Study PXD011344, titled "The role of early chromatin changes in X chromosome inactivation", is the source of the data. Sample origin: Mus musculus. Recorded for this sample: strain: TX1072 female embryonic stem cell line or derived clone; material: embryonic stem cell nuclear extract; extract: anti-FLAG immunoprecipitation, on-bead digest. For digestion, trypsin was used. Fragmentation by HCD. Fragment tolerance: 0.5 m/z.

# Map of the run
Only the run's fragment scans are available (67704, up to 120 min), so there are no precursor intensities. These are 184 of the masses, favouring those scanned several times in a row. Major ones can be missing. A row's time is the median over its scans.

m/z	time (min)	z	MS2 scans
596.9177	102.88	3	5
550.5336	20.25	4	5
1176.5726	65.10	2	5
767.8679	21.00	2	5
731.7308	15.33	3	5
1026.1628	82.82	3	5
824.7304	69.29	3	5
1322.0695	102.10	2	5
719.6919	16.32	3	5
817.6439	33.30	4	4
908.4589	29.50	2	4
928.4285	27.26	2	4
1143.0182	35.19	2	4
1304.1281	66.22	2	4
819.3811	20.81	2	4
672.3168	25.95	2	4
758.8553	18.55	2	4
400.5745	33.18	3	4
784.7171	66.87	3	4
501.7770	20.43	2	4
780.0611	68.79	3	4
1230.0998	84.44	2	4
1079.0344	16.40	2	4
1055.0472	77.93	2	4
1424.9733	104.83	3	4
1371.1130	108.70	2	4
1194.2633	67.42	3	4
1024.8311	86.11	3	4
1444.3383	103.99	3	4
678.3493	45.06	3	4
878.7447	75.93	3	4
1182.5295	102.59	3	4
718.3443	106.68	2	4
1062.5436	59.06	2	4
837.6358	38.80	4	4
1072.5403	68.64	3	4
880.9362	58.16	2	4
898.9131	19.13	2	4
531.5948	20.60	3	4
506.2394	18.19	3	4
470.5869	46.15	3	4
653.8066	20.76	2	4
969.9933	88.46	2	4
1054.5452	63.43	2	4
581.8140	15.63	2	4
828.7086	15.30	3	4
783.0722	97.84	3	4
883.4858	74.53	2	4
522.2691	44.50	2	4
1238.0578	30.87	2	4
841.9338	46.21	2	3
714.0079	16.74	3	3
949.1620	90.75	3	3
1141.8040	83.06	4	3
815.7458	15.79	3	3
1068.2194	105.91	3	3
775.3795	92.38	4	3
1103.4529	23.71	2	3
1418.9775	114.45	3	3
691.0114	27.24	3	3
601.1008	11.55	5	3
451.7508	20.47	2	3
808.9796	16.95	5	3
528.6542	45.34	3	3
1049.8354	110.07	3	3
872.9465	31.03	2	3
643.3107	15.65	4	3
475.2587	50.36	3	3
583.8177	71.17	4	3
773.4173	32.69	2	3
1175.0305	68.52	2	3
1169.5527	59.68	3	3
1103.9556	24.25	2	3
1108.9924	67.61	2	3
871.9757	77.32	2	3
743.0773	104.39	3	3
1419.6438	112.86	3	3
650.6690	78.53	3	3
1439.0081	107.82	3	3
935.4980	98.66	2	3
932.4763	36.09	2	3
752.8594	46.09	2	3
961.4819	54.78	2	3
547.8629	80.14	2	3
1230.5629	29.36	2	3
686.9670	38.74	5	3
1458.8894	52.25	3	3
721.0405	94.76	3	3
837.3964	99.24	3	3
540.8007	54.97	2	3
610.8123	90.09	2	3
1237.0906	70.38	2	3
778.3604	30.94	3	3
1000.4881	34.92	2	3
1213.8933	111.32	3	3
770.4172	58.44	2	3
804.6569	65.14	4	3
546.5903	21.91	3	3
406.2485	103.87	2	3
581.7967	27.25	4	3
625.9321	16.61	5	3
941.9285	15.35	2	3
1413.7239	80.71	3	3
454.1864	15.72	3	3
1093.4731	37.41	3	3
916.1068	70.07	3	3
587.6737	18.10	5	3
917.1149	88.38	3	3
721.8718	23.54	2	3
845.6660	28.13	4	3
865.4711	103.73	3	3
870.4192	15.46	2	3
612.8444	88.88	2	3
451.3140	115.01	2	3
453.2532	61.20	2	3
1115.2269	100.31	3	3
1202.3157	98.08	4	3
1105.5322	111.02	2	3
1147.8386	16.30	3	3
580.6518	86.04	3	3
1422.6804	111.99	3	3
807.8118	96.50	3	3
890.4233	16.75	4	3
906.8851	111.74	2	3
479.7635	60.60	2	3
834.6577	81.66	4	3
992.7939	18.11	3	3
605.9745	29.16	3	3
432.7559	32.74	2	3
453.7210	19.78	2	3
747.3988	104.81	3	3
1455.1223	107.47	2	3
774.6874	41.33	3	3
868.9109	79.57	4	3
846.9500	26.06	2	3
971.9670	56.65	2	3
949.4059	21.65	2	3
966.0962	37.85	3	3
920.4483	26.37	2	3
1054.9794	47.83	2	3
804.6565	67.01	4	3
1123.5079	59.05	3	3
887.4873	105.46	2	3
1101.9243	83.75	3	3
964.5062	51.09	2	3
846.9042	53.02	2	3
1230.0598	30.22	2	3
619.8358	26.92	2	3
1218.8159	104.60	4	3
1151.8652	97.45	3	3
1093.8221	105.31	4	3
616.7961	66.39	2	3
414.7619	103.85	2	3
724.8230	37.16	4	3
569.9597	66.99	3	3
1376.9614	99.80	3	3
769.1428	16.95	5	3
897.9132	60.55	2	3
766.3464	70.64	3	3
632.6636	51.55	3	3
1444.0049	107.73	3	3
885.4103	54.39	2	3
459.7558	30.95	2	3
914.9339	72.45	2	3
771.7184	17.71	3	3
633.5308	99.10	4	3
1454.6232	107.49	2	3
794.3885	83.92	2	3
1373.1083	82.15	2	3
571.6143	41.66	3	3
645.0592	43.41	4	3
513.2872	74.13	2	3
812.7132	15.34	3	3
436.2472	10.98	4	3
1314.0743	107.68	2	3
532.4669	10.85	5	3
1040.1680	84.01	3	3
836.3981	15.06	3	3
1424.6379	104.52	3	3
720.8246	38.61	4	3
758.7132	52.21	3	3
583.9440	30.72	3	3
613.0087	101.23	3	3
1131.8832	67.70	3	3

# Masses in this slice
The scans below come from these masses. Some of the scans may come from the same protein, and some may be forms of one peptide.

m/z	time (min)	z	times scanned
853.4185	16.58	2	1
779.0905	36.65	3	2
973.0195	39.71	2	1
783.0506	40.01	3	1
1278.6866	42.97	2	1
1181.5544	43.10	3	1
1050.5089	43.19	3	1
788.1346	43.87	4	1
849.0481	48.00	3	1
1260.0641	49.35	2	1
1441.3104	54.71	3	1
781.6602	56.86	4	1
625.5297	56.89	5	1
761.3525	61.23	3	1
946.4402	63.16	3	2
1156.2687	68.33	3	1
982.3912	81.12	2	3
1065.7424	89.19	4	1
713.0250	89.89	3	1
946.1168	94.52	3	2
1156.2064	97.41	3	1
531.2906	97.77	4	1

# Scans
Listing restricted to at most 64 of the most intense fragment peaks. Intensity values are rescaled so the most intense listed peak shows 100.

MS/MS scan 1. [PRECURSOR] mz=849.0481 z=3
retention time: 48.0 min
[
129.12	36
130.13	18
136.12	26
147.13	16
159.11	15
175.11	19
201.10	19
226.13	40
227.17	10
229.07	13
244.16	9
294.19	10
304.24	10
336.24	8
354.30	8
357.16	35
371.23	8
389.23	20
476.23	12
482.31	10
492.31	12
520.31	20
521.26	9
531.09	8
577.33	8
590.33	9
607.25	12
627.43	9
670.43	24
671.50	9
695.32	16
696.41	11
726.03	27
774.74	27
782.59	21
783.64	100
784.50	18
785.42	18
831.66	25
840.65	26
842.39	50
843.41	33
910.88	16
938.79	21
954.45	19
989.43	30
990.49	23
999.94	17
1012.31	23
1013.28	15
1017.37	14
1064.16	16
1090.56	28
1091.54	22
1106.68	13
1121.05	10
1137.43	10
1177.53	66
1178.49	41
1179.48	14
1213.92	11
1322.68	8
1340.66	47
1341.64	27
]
Fragment annotation: none
Possible peptides: unknown

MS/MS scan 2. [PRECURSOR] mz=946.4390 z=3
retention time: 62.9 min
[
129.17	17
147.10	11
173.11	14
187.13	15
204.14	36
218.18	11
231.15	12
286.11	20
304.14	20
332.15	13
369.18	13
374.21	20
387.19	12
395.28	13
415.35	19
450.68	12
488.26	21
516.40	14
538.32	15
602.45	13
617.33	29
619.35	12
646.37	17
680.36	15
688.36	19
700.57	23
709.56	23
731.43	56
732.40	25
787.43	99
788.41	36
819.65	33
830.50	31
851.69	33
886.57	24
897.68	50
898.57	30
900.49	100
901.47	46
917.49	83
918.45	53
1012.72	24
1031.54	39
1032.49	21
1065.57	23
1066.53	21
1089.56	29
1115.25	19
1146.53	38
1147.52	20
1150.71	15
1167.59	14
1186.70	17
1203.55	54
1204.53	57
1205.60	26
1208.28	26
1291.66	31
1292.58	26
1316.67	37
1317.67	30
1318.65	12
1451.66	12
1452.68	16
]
Fragment annotation:
ion	m/z
a1 or y1-H2O	129.17
y1	147.10
y2-NH3 or b3^2+	187.13
y2	204.14
y4	374.21
b8^2+	450.68
y5	488.26
b9^2+	516.40
b11^2+	602.45
y6 or b5	617.33
y13^2+	646.37
b6	688.36
b13-H2O^2+	700.57
b13^2+	709.56
y7	731.43
y7 isotope	732.40
b7	787.43
b7 isotope	788.41
y8	830.50
b8	900.49
b8 isotope	901.47
y9	917.49
y9 isotope	918.45
b9	1031.54
b9 isotope	1032.49
y11	1089.56
b10	1146.53
b10 isotope	1147.52
b11	1203.55
y12	1204.53
y12 isotope	1205.60
y13	1291.66
y13 isotope	1292.58
b12	1316.67
Possible peptides:
1) RTDEDAVLMDGLTESDTASVNENGLGK - 99%

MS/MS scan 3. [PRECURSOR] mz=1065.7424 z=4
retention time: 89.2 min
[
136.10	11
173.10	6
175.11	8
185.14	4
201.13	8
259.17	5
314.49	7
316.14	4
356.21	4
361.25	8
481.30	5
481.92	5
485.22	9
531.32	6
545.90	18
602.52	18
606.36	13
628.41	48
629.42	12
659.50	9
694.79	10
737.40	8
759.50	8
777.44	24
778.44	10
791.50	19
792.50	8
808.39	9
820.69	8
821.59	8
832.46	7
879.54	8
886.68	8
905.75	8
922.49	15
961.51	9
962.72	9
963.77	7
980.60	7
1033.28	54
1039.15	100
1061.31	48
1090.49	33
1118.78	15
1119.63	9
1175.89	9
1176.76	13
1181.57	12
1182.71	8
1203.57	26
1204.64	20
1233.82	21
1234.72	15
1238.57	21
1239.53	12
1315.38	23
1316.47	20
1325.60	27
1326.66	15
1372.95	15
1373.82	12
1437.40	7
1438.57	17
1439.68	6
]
Fragment annotation:
ion	m/z
imm Y	136.10
b8^2+	481.30
b9^2+	545.90
b10^2+	602.52
b5	606.36
y6	777.44
y6 isotope	778.44
b7	832.46
y15^2+	905.75
b8	961.51
b9	1090.49
y19^2+	1118.78
y20^2+	1175.89
b10	1203.57
b10 isotope	1204.64
y21^2+	1233.82
y22^2+	1315.38
y23^2+	1372.95
y24^2+	1437.40
Possible peptides:
1) HLEPEPEEEIIAEDYDDDPVDYEATRIEGLPPSWYK - 90%

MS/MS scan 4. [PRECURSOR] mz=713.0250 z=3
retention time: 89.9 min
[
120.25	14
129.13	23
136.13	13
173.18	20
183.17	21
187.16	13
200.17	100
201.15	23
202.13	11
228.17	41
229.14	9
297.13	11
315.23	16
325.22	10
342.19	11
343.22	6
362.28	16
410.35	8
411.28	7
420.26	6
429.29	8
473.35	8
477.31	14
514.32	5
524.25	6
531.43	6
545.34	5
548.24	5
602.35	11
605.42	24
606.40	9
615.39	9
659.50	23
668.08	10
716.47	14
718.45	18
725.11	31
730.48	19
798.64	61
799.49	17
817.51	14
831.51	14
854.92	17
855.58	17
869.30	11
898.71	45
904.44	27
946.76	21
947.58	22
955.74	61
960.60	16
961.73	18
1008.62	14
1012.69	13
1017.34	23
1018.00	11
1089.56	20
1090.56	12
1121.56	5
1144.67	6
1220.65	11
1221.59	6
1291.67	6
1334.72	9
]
Fragment annotation:
ion	m/z
imm F	120.25
y1-H2O	129.13
a2 or y2-H2O	200.17
b2	228.17
b3-NH3	325.22
b3	342.19
y4	362.28
b4	429.29
y5	477.31
a5	514.32
b5-H2O	524.25
y10^2+	545.34
y6	605.42
y6 isotope	606.40
y12^2+	668.08
y7	718.45
y13^2+	725.11
y14^2+	798.64
y8	831.51
y15^2+	854.92
y16^2+	898.71
y17^2+	955.74
y9 or b17^2+	960.60
y10	1089.56
y10 isotope	1090.56
y11	1220.65
y11 isotope	1221.59
y12	1334.72
Possible peptides:
1) NLNSLFNNMEELIKDGSAK - 99%

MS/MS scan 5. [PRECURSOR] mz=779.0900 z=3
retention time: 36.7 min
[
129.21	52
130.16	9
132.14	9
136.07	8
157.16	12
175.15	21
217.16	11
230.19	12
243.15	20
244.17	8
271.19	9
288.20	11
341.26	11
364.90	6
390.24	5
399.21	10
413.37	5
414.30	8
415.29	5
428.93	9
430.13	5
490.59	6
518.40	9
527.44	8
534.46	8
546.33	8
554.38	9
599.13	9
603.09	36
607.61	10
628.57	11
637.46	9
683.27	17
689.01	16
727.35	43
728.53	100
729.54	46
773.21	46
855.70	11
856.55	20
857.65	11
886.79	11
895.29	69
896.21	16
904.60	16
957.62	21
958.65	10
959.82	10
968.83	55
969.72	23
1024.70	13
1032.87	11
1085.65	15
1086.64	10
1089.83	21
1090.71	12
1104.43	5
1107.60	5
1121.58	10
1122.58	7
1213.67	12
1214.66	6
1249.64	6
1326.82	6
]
Fragment annotation:
ion	m/z
imm Y	136.07
a2 or y1-H2O	157.16
y1	175.15
y2-NH3	271.19
y2	288.20
y3-H2O	399.21
b4	413.37
y4	546.33
y5	603.09
prec-H2O^3+	773.21
b16^2+	895.29
b17^2+	959.82
b18^2+	1024.70
b10	1121.58
b10 isotope	1122.58
b11	1249.64
Possible peptides:
1) LALDMEIATYKKLLEGEEIR - 95%

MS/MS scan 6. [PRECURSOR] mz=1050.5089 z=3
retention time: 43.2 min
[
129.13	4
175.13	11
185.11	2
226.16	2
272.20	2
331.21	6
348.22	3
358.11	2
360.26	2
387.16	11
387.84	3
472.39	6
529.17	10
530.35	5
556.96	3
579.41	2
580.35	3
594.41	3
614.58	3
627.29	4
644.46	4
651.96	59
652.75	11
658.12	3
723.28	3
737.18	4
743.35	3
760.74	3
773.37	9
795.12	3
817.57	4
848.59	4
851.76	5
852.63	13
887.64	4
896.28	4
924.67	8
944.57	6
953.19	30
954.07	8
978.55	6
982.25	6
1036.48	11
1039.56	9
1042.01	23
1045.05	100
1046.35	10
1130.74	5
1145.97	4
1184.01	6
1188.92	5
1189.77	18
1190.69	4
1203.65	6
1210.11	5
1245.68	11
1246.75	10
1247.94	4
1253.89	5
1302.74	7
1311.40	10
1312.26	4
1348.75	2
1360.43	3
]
Fragment annotation:
ion	m/z
a1	129.13
y1	175.13
y3	360.26
b6^2+ or y7^2+	387.16
b8^2+	472.39
b4 or b9^2+	529.17
b10^2+	594.41
y6	644.46
b11^2+	651.96
b6 or y7	773.37
y18^2+	924.67
b17^2+	953.19
y12	1245.68
y25^2+	1311.40
Possible peptides:
1) RRTDEDAVLMDGLTESDTASVNENGLGKR - 99%

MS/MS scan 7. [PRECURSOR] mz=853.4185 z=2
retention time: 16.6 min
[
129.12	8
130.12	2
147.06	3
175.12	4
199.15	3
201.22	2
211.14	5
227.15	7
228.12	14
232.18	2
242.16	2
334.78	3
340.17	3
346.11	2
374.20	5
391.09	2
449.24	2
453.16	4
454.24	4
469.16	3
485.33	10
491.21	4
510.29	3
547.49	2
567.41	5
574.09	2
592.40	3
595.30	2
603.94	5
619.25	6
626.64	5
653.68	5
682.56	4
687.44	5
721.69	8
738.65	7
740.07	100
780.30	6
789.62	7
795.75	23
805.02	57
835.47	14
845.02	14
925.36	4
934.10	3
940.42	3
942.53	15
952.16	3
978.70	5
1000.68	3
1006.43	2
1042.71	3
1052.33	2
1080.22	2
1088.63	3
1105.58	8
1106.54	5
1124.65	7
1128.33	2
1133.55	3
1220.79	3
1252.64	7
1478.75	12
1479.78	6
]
Fragment annotation:
ion	m/z
y1	175.12
b2-NH3	211.14
b2	228.12
y3-NH3	346.11
b4	454.24
y5	491.21
y6	619.25
y13^2+	740.07
y9	942.53
y10-NH3	1088.63
y10	1105.58
y10 isotope	1106.54
y11	1252.64
y13	1478.75
y13 isotope	1479.78
Possible peptides:
1) VQPEFYHSVQGASTR - 99%

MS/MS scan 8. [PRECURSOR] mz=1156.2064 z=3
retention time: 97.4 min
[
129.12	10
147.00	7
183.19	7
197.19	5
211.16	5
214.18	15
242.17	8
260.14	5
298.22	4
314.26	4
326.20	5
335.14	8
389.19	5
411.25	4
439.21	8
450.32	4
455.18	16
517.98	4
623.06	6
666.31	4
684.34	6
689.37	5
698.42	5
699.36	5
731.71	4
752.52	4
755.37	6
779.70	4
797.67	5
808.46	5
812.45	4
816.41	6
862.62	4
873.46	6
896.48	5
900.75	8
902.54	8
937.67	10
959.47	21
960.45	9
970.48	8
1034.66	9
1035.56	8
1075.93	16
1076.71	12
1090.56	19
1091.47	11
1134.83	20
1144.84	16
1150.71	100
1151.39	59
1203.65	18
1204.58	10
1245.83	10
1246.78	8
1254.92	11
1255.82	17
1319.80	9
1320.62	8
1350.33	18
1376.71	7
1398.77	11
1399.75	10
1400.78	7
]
Fragment annotation:
ion	m/z
y1-H2O	129.12
y1	147.00
a2	214.18
b2	242.17
b3-NH3	326.20
y3	335.14
y4	450.32
b4-NH3	455.18
b11^2+	623.06
y6	684.34
b6-H2O	698.42
b6-NH3	699.36
y7	755.37
y14^2+	797.67
b14^2+	816.41
y8	902.54
b16^2+	937.67
y9	959.47
y9 isotope	960.45
y28^3+	1075.93
y10	1090.56
y10 isotope	1091.47
y11	1203.65
y11 isotope	1204.58
b21-H2O^2+	1245.83
b21^2+	1254.92
y23^2+	1319.80
Possible peptides:
1) QITEEDLEGKTEEEIEMMKLMGFASFDSTK - 99%

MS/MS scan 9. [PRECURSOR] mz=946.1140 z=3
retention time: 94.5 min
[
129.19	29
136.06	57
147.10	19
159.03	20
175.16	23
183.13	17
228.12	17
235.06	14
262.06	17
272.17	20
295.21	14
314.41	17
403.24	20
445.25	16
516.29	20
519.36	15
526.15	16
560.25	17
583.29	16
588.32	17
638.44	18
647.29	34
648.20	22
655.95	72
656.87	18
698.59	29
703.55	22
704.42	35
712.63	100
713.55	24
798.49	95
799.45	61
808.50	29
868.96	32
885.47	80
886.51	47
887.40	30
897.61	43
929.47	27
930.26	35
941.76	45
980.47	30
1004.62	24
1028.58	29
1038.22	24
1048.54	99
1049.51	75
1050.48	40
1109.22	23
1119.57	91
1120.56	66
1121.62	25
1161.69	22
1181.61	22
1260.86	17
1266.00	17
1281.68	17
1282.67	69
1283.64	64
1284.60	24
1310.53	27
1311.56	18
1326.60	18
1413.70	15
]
Fragment annotation:
ion	m/z
imm Y	136.06
y1	175.16
y2	272.17
y3	403.24
b4	445.25
b5	516.29
y10^2+	560.25
y5	588.32
b11^2+	655.95
y12-H2O^2+	698.59
b12-H2O^2+	703.55
b12^2+	712.63
y7	798.49
y7 isotope	799.45
y8	885.47
y8 isotope	886.51
y9	1048.54
y10	1119.57
y10 isotope	1120.56
y21^2+	1260.86
y11	1282.67
y11 isotope	1283.64
b11	1310.53
b11 isotope	1311.56
y12	1413.70
Possible peptides:
1) NSDQAFRTEFNLMYAYSPLNAMPR - 99%

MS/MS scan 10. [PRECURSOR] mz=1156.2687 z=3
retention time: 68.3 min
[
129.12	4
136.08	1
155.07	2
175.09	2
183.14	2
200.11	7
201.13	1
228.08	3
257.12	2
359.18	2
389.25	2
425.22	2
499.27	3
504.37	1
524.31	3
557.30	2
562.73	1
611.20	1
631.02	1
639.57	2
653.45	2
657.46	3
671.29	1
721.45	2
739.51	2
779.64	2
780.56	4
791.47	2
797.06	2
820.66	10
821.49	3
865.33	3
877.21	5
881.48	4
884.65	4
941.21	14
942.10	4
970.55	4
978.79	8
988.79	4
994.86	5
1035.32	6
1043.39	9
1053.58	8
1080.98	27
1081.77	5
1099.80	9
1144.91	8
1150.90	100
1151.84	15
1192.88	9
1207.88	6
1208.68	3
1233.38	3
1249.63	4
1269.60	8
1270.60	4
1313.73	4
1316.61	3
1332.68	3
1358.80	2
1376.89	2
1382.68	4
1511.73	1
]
Fragment annotation:
ion	m/z
imm Y	136.08
a2	200.11
b2	228.08
y4	524.31
y14^2+	820.66
y7	881.48
y15^2+	884.65
y16^2+	941.21
b8	970.55
b17^2+	978.79
b18^2+	1043.39
y9	1053.58
y28^3+	1080.98
b19^2+	1099.80
y21^2+	1192.88
b21^2+	1207.88
y11	1269.60
y11 isotope	1270.60
y24^2+	1376.89
y12	1382.68
Possible peptides:
1) QVPFNEVRLPPPPDIKKEISEGDEVEVYSR - 99%

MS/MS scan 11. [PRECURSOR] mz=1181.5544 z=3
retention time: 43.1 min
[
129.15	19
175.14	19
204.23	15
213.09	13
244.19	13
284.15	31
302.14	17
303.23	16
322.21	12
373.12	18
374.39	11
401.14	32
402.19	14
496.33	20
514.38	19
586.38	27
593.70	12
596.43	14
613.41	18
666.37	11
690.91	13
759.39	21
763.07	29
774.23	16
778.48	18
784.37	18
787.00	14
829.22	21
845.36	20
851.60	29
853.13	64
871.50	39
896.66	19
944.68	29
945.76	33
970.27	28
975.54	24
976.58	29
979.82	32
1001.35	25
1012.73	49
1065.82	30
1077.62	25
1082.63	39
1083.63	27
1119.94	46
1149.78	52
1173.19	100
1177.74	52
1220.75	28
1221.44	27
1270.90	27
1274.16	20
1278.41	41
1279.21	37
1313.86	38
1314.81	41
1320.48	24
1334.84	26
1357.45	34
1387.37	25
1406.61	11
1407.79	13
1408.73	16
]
Fragment annotation:
ion	m/z
y1	175.14
b3-H2O	284.15
b3	302.14
b4	401.14
b5-H2O	496.33
b5	514.38
b6	613.41
y15^2+	871.50
a10	975.54
y18^2+	1012.73
y20^2+	1119.94
y21^2+	1177.74
y22^2+	1221.44
y23^2+	1270.90
y24^2+	1313.86
y25^2+	1357.45
Possible peptides:
1) TSLVLVDTSSVSDTNPANPENESEGQ(deam)SSHPMRR - 40%
2) TSLVLVDTSSVSDTNPANPEN(deam)ESEGQSSHPMRR - 40%
3) none of these - 20%
The fragments leave the site open.

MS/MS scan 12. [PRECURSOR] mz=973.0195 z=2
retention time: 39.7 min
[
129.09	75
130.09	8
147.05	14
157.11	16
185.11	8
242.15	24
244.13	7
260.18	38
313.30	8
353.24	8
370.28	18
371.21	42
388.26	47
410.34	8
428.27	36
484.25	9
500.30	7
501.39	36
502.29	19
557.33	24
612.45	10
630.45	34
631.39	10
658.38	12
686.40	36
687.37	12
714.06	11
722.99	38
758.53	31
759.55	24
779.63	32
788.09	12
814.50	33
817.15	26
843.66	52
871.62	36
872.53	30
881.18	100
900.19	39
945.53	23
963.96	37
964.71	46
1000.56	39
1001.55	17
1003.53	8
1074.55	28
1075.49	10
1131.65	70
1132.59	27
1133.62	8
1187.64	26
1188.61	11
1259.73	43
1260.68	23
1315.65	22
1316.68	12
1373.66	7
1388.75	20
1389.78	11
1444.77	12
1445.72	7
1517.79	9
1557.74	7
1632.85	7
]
Fragment annotation:
ion	m/z
y1-H2O	129.09
y1	147.05
a2	157.11
b2	185.11
y2-H2O	242.15
y2	260.18
b3	313.30
y3-H2O	370.28
y3	388.26
b4-H2O	410.34
b4	428.27
y4-NH3	484.25
y4	501.39
b5	557.33
y5-H2O	612.45
y5	630.45
y5 isotope	631.39
a6	658.38
b6	686.40
b6 isotope	687.37
b12^2+	722.99
y6	758.53
b13^2+	779.63
b7	814.50
y13^2+	817.15
b14^2+	843.66
y7	871.62
y14^2+	881.18
b15^2+	900.19
b8	945.53
prec-H2O^2+	963.96
y8	1000.56
y8 isotope	1001.55
b9	1074.55
b9 isotope	1075.49
y9	1131.65
y9 isotope	1132.59
b10	1187.64
b10 isotope	1188.61
y10	1259.73
y10 isotope	1260.68
b11	1315.65
b11 isotope	1316.68
y11	1388.75
y11 isotope	1389.78
b12	1444.77
b12 isotope	1445.72
y12	1517.79
b13	1557.74
y13	1632.85
Possible peptides:
1) ALKDEEKMELQEIQLK - 99%

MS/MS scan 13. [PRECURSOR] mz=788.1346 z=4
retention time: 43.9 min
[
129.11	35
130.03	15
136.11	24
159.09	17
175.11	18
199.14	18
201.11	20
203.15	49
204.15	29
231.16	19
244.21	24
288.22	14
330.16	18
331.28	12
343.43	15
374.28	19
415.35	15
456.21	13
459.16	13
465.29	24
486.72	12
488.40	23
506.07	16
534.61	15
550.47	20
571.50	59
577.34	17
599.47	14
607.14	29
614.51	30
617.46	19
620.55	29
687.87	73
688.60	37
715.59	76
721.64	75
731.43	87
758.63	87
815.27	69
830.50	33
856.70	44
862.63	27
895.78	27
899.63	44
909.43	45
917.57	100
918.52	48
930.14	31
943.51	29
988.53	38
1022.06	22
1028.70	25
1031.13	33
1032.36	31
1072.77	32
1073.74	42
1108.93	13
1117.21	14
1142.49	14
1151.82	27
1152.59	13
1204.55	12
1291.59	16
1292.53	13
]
Compared with scan 2, the neutral mass is about 312.21 Da heavier. The peaks in common include that scan's y2, y4, y5, y7, y8, y9, y12 and y13. Moved by the same mass, divided by the ion's charge: that scan's b8^2+ to 607.14 (b10^2+ here), b11^2+ to 758.63 (b13^2+ here).
Fragment annotation:
ion	m/z
y1-H2O or a1	129.11
y3^2+	159.09
y2	204.15
b5^2+	343.43
y4	374.28
b7^2+	465.29
y5	488.40
b9^2+	550.47
b10^2+	607.14
y6	617.46
b16^3+	620.55
b18^3+	687.87
b19^3+	721.64
y7	731.43
b13^2+	758.63
b14^2+	815.27
y8	830.50
b15-H2O^2+	856.70
y9	917.57
y9 isotope	918.52
b16^2+	930.14
y10	988.53
b18-H2O^2+	1022.06
b18^2+	1031.13
b19-H2O^2+	1072.77
b20^2+	1117.21
b21-H2O^2+	1151.82
y12	1204.55
y13	1291.59
y13 isotope	1292.53
Possible peptides:
1) RRRTDEDAVLMDGLTESDTASVNENGLGK - 99%

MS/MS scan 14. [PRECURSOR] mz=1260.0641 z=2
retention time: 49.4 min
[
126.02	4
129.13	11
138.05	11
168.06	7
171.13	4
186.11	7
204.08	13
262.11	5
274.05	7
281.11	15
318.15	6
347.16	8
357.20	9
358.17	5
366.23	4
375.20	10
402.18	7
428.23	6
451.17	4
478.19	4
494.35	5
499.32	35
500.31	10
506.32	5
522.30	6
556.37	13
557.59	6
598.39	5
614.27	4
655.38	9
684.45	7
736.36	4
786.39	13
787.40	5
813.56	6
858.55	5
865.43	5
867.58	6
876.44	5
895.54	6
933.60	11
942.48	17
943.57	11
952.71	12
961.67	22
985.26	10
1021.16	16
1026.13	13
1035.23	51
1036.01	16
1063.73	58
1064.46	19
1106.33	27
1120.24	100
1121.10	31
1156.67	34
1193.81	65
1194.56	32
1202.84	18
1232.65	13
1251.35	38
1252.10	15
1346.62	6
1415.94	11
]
Fragment annotation:
ion	m/z
y2	281.11
b3	357.20
b4	428.23
y4	451.17
b5	556.37
y5	598.39
y6	655.38
b6	684.45
y7	786.39
y7 isotope	787.40
b7	813.56
b15^2+	867.58
b8	942.48
b8 isotope	943.57
b17^2+	961.67
b18^2+	1035.23
b19^2+	1063.73
b20^2+	1120.24
b21^2+	1193.81
y11	1232.65
prec-H2O^2+	1251.35
a12	1346.62
Possible peptides:
1) KVEAKKEESEESEDDMGFGLFD - 99%

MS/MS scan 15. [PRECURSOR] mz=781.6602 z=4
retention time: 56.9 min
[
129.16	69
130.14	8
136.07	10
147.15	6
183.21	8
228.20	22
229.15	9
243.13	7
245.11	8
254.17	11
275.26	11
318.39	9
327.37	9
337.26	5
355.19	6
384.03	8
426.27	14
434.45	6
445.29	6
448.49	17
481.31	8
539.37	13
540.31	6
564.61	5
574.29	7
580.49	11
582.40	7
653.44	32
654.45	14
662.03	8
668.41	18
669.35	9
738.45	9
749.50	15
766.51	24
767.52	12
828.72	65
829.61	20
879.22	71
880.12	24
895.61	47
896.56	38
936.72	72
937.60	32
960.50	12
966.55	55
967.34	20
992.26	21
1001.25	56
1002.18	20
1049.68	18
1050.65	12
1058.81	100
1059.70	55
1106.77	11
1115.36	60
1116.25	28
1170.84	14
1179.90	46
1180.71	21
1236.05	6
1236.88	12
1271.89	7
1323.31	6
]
Fragment annotation:
ion	m/z
y1-H2O	129.16
imm Y	136.07
y1	147.15
b2	228.20
y2	275.26
b7^2+	327.37
b8^2+	384.03
y4	445.29
b9^2+	448.49
b5	481.31
y5	574.29
b6	582.40
b7	653.44
b7 isotope	654.45
b8-NH3 or y13^2+	749.50
b8	766.51
b8 isotope	767.52
y15^2+	828.72
y16^2+	879.22
b9	895.61
y17^2+	936.72
y27^3+	966.55
y18-H2O^2+	992.26
y18^2+	1001.25
y19-H2O^2+	1049.68
y19^2+	1058.81
y20^2+	1115.36
y21-H2O^2+	1170.84
y21^2+	1179.90
y22^2+	1236.05
y23^2+	1271.89
Possible peptides:
1) KVPGVTAIELDEDTGTFRIYGESAEAVKK - 99%

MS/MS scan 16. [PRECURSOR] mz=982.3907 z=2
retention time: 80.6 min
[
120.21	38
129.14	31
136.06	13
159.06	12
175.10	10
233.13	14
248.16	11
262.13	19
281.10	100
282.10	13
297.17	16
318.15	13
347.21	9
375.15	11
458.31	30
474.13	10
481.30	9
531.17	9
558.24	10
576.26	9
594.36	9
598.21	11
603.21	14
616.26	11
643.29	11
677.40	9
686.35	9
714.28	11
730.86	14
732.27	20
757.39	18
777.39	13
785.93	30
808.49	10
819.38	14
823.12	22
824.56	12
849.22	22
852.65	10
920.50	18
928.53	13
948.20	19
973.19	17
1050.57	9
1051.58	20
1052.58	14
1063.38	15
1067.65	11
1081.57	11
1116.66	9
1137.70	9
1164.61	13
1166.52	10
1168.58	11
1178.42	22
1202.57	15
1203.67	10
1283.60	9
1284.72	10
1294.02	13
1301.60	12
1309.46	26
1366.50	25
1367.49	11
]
Against scan 14, this peptide measures about 555.35 Da lighter. Recurring here: scan 14's y2 and y5. Moved by the same mass, divided by the ion's charge: that scan's b18^2+ to 757.39 (b13^2+ here), b19^2+ to 785.93 (b14^2+ here).
Fragment annotation:
ion	m/z
imm F	120.21
y2	281.10
b4	474.13
y5	598.21
b5	603.21
b6-H2O	714.28
b6	732.27
b13^2+	757.39
b14^2+	785.93
b7	819.38
b9	1063.38
b10	1178.42
b11	1309.46
b12	1366.50
b12 isotope	1367.49
Possible peptides:
1) KEESEESEDDMGFGLFD - 99%

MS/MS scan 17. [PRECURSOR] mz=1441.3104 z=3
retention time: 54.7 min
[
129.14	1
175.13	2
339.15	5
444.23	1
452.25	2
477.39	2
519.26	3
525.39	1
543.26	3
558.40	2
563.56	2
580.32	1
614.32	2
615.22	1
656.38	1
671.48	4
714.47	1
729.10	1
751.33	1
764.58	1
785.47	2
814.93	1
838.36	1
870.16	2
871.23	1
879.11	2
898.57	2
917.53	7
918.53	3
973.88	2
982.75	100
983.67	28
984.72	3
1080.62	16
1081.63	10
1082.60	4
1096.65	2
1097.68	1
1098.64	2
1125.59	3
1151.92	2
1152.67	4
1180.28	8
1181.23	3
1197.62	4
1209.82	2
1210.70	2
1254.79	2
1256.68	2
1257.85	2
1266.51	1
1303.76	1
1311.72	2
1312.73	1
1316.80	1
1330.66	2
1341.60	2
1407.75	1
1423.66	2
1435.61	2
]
Fragment annotation:
ion	m/z
y4	477.39
b6-H2O	543.26
y10^2+	563.56
y5	614.32
y5 isotope	615.22
y12^2+	671.48
b9	917.53
b9 isotope	918.53
y10	1125.59
y21^2+	1152.67
y34^3+	1254.79
Possible peptides:
1) SSISSVLKDPDSNPYSLLDNTESDQ(deam)TADTDASESHHSTNR - 35%
2) SSISSVLKDPDSNPYSLLDN(deam)TESDQTADTDASESHHSTNR - 30%
3) SSISSVLKDPDSNPYSLLDNTESDQTADTDASESHHSTNR picked at isotope +1 - 15%
4) none of these - 20%

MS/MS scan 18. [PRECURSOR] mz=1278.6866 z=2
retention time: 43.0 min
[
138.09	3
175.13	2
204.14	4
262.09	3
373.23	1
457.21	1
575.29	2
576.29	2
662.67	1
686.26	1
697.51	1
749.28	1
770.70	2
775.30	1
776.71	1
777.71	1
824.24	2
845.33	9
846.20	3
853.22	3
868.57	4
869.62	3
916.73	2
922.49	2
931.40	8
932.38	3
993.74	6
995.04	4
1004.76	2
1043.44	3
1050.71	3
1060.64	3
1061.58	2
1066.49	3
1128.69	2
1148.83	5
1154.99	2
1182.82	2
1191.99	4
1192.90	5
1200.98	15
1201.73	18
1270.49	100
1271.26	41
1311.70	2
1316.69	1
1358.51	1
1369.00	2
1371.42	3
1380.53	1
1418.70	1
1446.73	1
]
Fragment annotation:
ion	m/z
y1	175.13
y2	262.09
y5	575.29
y14^2+	845.33
b8	868.57
b8 isotope	869.62
y8	931.40
y8 isotope	932.38
y9	1060.64
y9 isotope	1061.58
prec-NH3^2+	1270.49
Possible peptides:
1) KLVIIEGDLERTEERAELAESR - 90%

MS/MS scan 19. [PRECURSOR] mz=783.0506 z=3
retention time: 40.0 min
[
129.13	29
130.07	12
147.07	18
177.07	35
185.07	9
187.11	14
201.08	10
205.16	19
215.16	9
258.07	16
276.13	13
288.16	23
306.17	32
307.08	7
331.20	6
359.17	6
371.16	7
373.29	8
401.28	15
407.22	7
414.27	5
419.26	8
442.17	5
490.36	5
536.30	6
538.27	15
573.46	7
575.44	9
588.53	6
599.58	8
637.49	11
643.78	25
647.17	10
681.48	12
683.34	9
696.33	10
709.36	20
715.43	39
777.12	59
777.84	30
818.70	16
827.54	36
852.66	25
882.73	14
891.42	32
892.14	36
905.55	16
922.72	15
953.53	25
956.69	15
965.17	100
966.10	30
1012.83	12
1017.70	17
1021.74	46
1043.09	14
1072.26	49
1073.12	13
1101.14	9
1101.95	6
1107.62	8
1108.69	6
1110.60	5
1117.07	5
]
Fragment annotation:
ion	m/z
y1-H2O	129.13
y1	147.07
a2	177.07
b2-H2O	187.11
b2	205.16
y2-H2O	258.07
y2	276.13
b3-H2O	288.16
b3	306.17
b4-H2O	401.28
y3	407.22
b4	419.26
y4	538.27
b10^2+	588.53
y5	637.49
y10^2+ or y15^3+	643.78
y16^3+	681.48
y17^3+	715.43
y13^2+	827.54
y14^2+	891.42
b15^2+	905.55
y15^2+	965.17
y16^2+	1021.74
y17^2+	1072.26
b18^2+	1101.14
Possible peptides:
1) GFTLFQTHENREHLVMMEK - 99%

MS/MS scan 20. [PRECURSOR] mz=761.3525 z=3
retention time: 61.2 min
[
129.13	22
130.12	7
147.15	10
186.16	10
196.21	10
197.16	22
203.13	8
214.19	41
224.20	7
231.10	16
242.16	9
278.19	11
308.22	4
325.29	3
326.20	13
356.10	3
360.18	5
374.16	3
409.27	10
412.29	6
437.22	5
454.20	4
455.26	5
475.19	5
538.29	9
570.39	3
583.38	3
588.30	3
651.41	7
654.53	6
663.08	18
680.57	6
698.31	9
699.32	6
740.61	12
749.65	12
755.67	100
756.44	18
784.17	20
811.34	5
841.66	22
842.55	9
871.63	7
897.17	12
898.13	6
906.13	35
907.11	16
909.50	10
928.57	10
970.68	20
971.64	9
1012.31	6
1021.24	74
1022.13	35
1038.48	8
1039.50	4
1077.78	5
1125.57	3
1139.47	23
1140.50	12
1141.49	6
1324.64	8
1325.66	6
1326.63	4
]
Fragment annotation:
ion	m/z
y1-H2O	129.13
y1	147.15
a2	214.19
b2-H2O	224.20
b2	242.16
y2	278.19
b3-H2O	325.29
b3-NH3 or y5^2+	326.20
y3	409.27
b4-H2O	454.20
y4	538.29
y9^2+	570.39
b5-H2O	583.38
y5	651.41
y11^2+	663.08
b6-H2O	698.31
prec-H2O^3+	755.67
y13^2+	784.17
b7-H2O	811.34
y14^2+	841.66
y15-H2O^2+	897.17
y15^2+	906.13
y7	909.50
b16-H2O^2+	928.57
y16^2+	970.68
y17^2+	1021.24
y8	1038.48
y8 isotope	1039.50
y18^2+	1077.78
b10-H2O	1125.57
y9	1139.47
y9 isotope	1140.50
y11	1324.64
y11 isotope	1325.66
Possible peptides:
1) QITEEDLEGKTEEEIEMMK - 99%

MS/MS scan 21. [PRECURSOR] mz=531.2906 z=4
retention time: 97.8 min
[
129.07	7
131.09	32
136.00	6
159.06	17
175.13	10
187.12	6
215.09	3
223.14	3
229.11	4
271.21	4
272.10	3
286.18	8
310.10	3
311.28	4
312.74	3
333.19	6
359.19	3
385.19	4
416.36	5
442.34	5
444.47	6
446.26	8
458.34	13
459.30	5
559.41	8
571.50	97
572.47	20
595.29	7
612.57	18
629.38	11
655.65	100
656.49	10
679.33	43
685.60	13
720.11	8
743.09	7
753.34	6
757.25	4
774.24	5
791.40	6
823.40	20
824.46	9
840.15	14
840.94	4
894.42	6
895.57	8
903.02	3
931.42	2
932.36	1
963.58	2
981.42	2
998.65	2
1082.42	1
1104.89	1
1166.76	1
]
Fragment annotation:
ion	m/z
a2	131.09
y1	175.13
y5^2+	286.18
y4	458.34
y4 isotope	459.30
y5 or y9^2+	571.50
y15^3+ or b16^3+	612.57
y16^3+	655.65
y17^3+	679.33
y11^2+	685.60
b12^2+	720.11
y12^2+	743.09
b7	753.34
y13^2+	791.40
y14^2+	840.15
b9	981.42
Possible peptides:
1) SAERPPDLDWRDLLGLLR - 99%

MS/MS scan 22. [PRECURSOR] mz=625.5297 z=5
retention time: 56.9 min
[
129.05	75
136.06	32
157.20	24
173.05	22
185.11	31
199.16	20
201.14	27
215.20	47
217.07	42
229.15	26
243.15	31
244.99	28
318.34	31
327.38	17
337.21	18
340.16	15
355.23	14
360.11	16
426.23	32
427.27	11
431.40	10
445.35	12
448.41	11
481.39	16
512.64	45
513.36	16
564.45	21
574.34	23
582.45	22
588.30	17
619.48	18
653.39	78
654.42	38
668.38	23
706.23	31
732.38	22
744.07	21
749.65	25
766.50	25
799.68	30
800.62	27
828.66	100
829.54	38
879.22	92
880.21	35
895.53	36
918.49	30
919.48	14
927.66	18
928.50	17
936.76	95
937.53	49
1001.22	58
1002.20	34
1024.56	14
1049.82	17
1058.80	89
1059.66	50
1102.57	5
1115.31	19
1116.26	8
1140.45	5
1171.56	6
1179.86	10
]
The same neutral mass as scan 15, at another charge and at about the same time. The peaks in common include that scan's y5, y15^2+, y16^2+, y17^2+, y18^2+, y19^2+, y20^2+ and y21^2+.
Fragment annotation:
ion	m/z
y1-H2O	129.05
imm Y	136.06
b7^2+	327.38
y8^2+	431.40
y4	445.35
b9^2+	448.41
b5	481.39
b6-H2O	564.45
y5	574.34
b6	582.45
b7	653.39
b7 isotope	654.42
y19^3+	706.23
y7	732.38
y20^3+	744.07
b8	766.50
y15^2+	828.66
y16^2+	879.22
b9	895.53
y9	918.49
y9 isotope	919.48
y17-H2O^2+	927.66
y17^2+	936.76
y18^2+	1001.22
y19^2+	1058.80
y20^2+	1115.31
y21-NH3^2+	1171.56
y21^2+	1179.86
Possible peptides:
1) KVPGVTAIELDEDTGTFRIYGESAEAVKK - 99%

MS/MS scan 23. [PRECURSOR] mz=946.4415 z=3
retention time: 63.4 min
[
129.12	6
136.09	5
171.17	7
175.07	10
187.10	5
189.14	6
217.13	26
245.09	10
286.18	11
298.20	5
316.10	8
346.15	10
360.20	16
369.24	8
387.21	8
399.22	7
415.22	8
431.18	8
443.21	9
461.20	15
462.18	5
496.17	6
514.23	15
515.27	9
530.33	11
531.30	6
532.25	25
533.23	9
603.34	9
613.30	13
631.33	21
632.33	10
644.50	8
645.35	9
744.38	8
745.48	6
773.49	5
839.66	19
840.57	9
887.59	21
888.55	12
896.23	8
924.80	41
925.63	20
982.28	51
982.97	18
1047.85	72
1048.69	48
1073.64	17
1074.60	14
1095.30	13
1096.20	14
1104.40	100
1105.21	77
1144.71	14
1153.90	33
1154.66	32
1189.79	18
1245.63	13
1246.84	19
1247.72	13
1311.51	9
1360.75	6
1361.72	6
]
Compared with scan 6, the neutral mass is about 312.20 Da lighter. Shared peaks include that scan's y1, y3, y6, y12, y18^2+ and y25^2+.
Fragment annotation:
ion	m/z
y1	175.07
a2	189.14
b2	217.13
y2-NH3	286.18
b3	346.15
y3	360.20
y7^2+	387.21
b4-H2O	443.21
b4	461.20
b4 isotope	462.18
b5-H2O	514.23
y5	530.33
b5	532.25
b5 isotope	533.23
a6	603.34
b6-H2O	613.30
b6	631.33
b6 isotope	632.33
y6	644.50
b7	744.38
y7	773.49
y16^2+	839.66
y8	887.59
y8 isotope	888.55
y17^2+	896.23
y18^2+	924.80
y19^2+	982.28
y20^2+	1047.85
y10	1073.64
y10 isotope	1074.60
y21-H2O^2+	1095.30
y21^2+	1104.40
y11	1144.71
y22^2+	1153.90
y12	1245.63
y24^2+	1246.84
y25^2+	1311.51
y13	1360.75
y13 isotope	1361.72
Possible peptides:
1) TDEDAVLMDGLTESDTASVNENGLGKR - 99%

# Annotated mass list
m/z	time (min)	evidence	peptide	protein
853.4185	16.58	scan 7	VQPEFYHSVQGASTR	Dst
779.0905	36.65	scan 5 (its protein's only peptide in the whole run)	LALDMEIATYKKLLEGEEIR	Krt1 (or a close relative), a contaminant (rests on one peptide)
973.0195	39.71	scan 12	ALKDEEKMELQEIQLK	Tpm3 (or a close relative)
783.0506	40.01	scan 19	GFTLFQTHENREHLVMMEK	Clk3
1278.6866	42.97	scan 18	KLVIIEGDLERTEERAELAESR	Tpm3 (or a close relative)
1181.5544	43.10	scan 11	TSLVLVDTSSVSDTNPANPENESEGQ(deam)SSHPMRR (only a guess)	Sgo2a, if the peptide is right
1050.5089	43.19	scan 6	RRTDEDAVLMDGLTESDTASVNENGLGKR	a variant or close relative of Fxr1
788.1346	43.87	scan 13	RRRTDEDAVLMDGLTESDTASVNENGLGK	a variant or close relative of Fxr1
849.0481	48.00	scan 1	unknown	-
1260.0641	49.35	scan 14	KVEAKKEESEESEDDMGFGLFD	Rplp1
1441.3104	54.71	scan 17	SSISSVLKDPDSNPYSLLDNTESDQ(deam)TADTDASESHHSTNR (only a guess)	Fxr1, if the peptide is right
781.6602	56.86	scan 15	KVPGVTAIELDEDTGTFRIYGESAEAVKK	Fxr1
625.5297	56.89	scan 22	KVPGVTAIELDEDTGTFRIYGESAEAVKK	Fxr1
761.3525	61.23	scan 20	QITEEDLEGKTEEEIEMMK	Snrnp27
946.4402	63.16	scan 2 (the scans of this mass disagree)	RTDEDAVLMDGLTESDTASVNENGLGK	a variant or close relative of Fxr1
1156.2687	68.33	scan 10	QVPFNEVRLPPPPDIKKEISEGDEVEVYSR	Fxr1
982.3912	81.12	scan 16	KEESEESEDDMGFGLFD	Rplp1
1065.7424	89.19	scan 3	HLEPEPEEEIIAEDYDDDPVDYEATRIEGLPPSWYK	Pqbp1
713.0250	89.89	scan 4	NLNSLFNNMEELIKDGSAK	Kif11
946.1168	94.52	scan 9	NSDQAFRTEFNLMYAYSPLNAMPR	Setd5
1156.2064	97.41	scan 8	QITEEDLEGKTEEEIEMMKLMGFASFDSTK	Snrnp27
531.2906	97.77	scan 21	SAERPPDLDWRDLLGLLR	Triobp

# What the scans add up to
- Scans 2, 6, 10, 13, 15, 22 and 23: 6 peptides of RNA-binding protein FXR1 (Fxr1, Q61584) or of its close relatives. Scan 17 may belong here too.
- Scans 8 and 20: 2 peptides of U4/U6.U5 small nuclear ribonucleoprotein 27 kDa protein (Snrnp27, Q8K194). These scans cover residues 87-116 of its 155 residues.
- Scans 12 and 18: 2 peptides of Isoform 2 of Tropomyosin alpha-3 chain (Tpm3, P21107-2). These scans cover residues 98-113 and 132-153 of its 248 residues. Each could also come from a close relative.
- Scans 14 and 16: 2 peptides of Large ribosomal subunit protein P1 (Rplp1, P47955). These scans cover residues 93-114 of its 114 residues.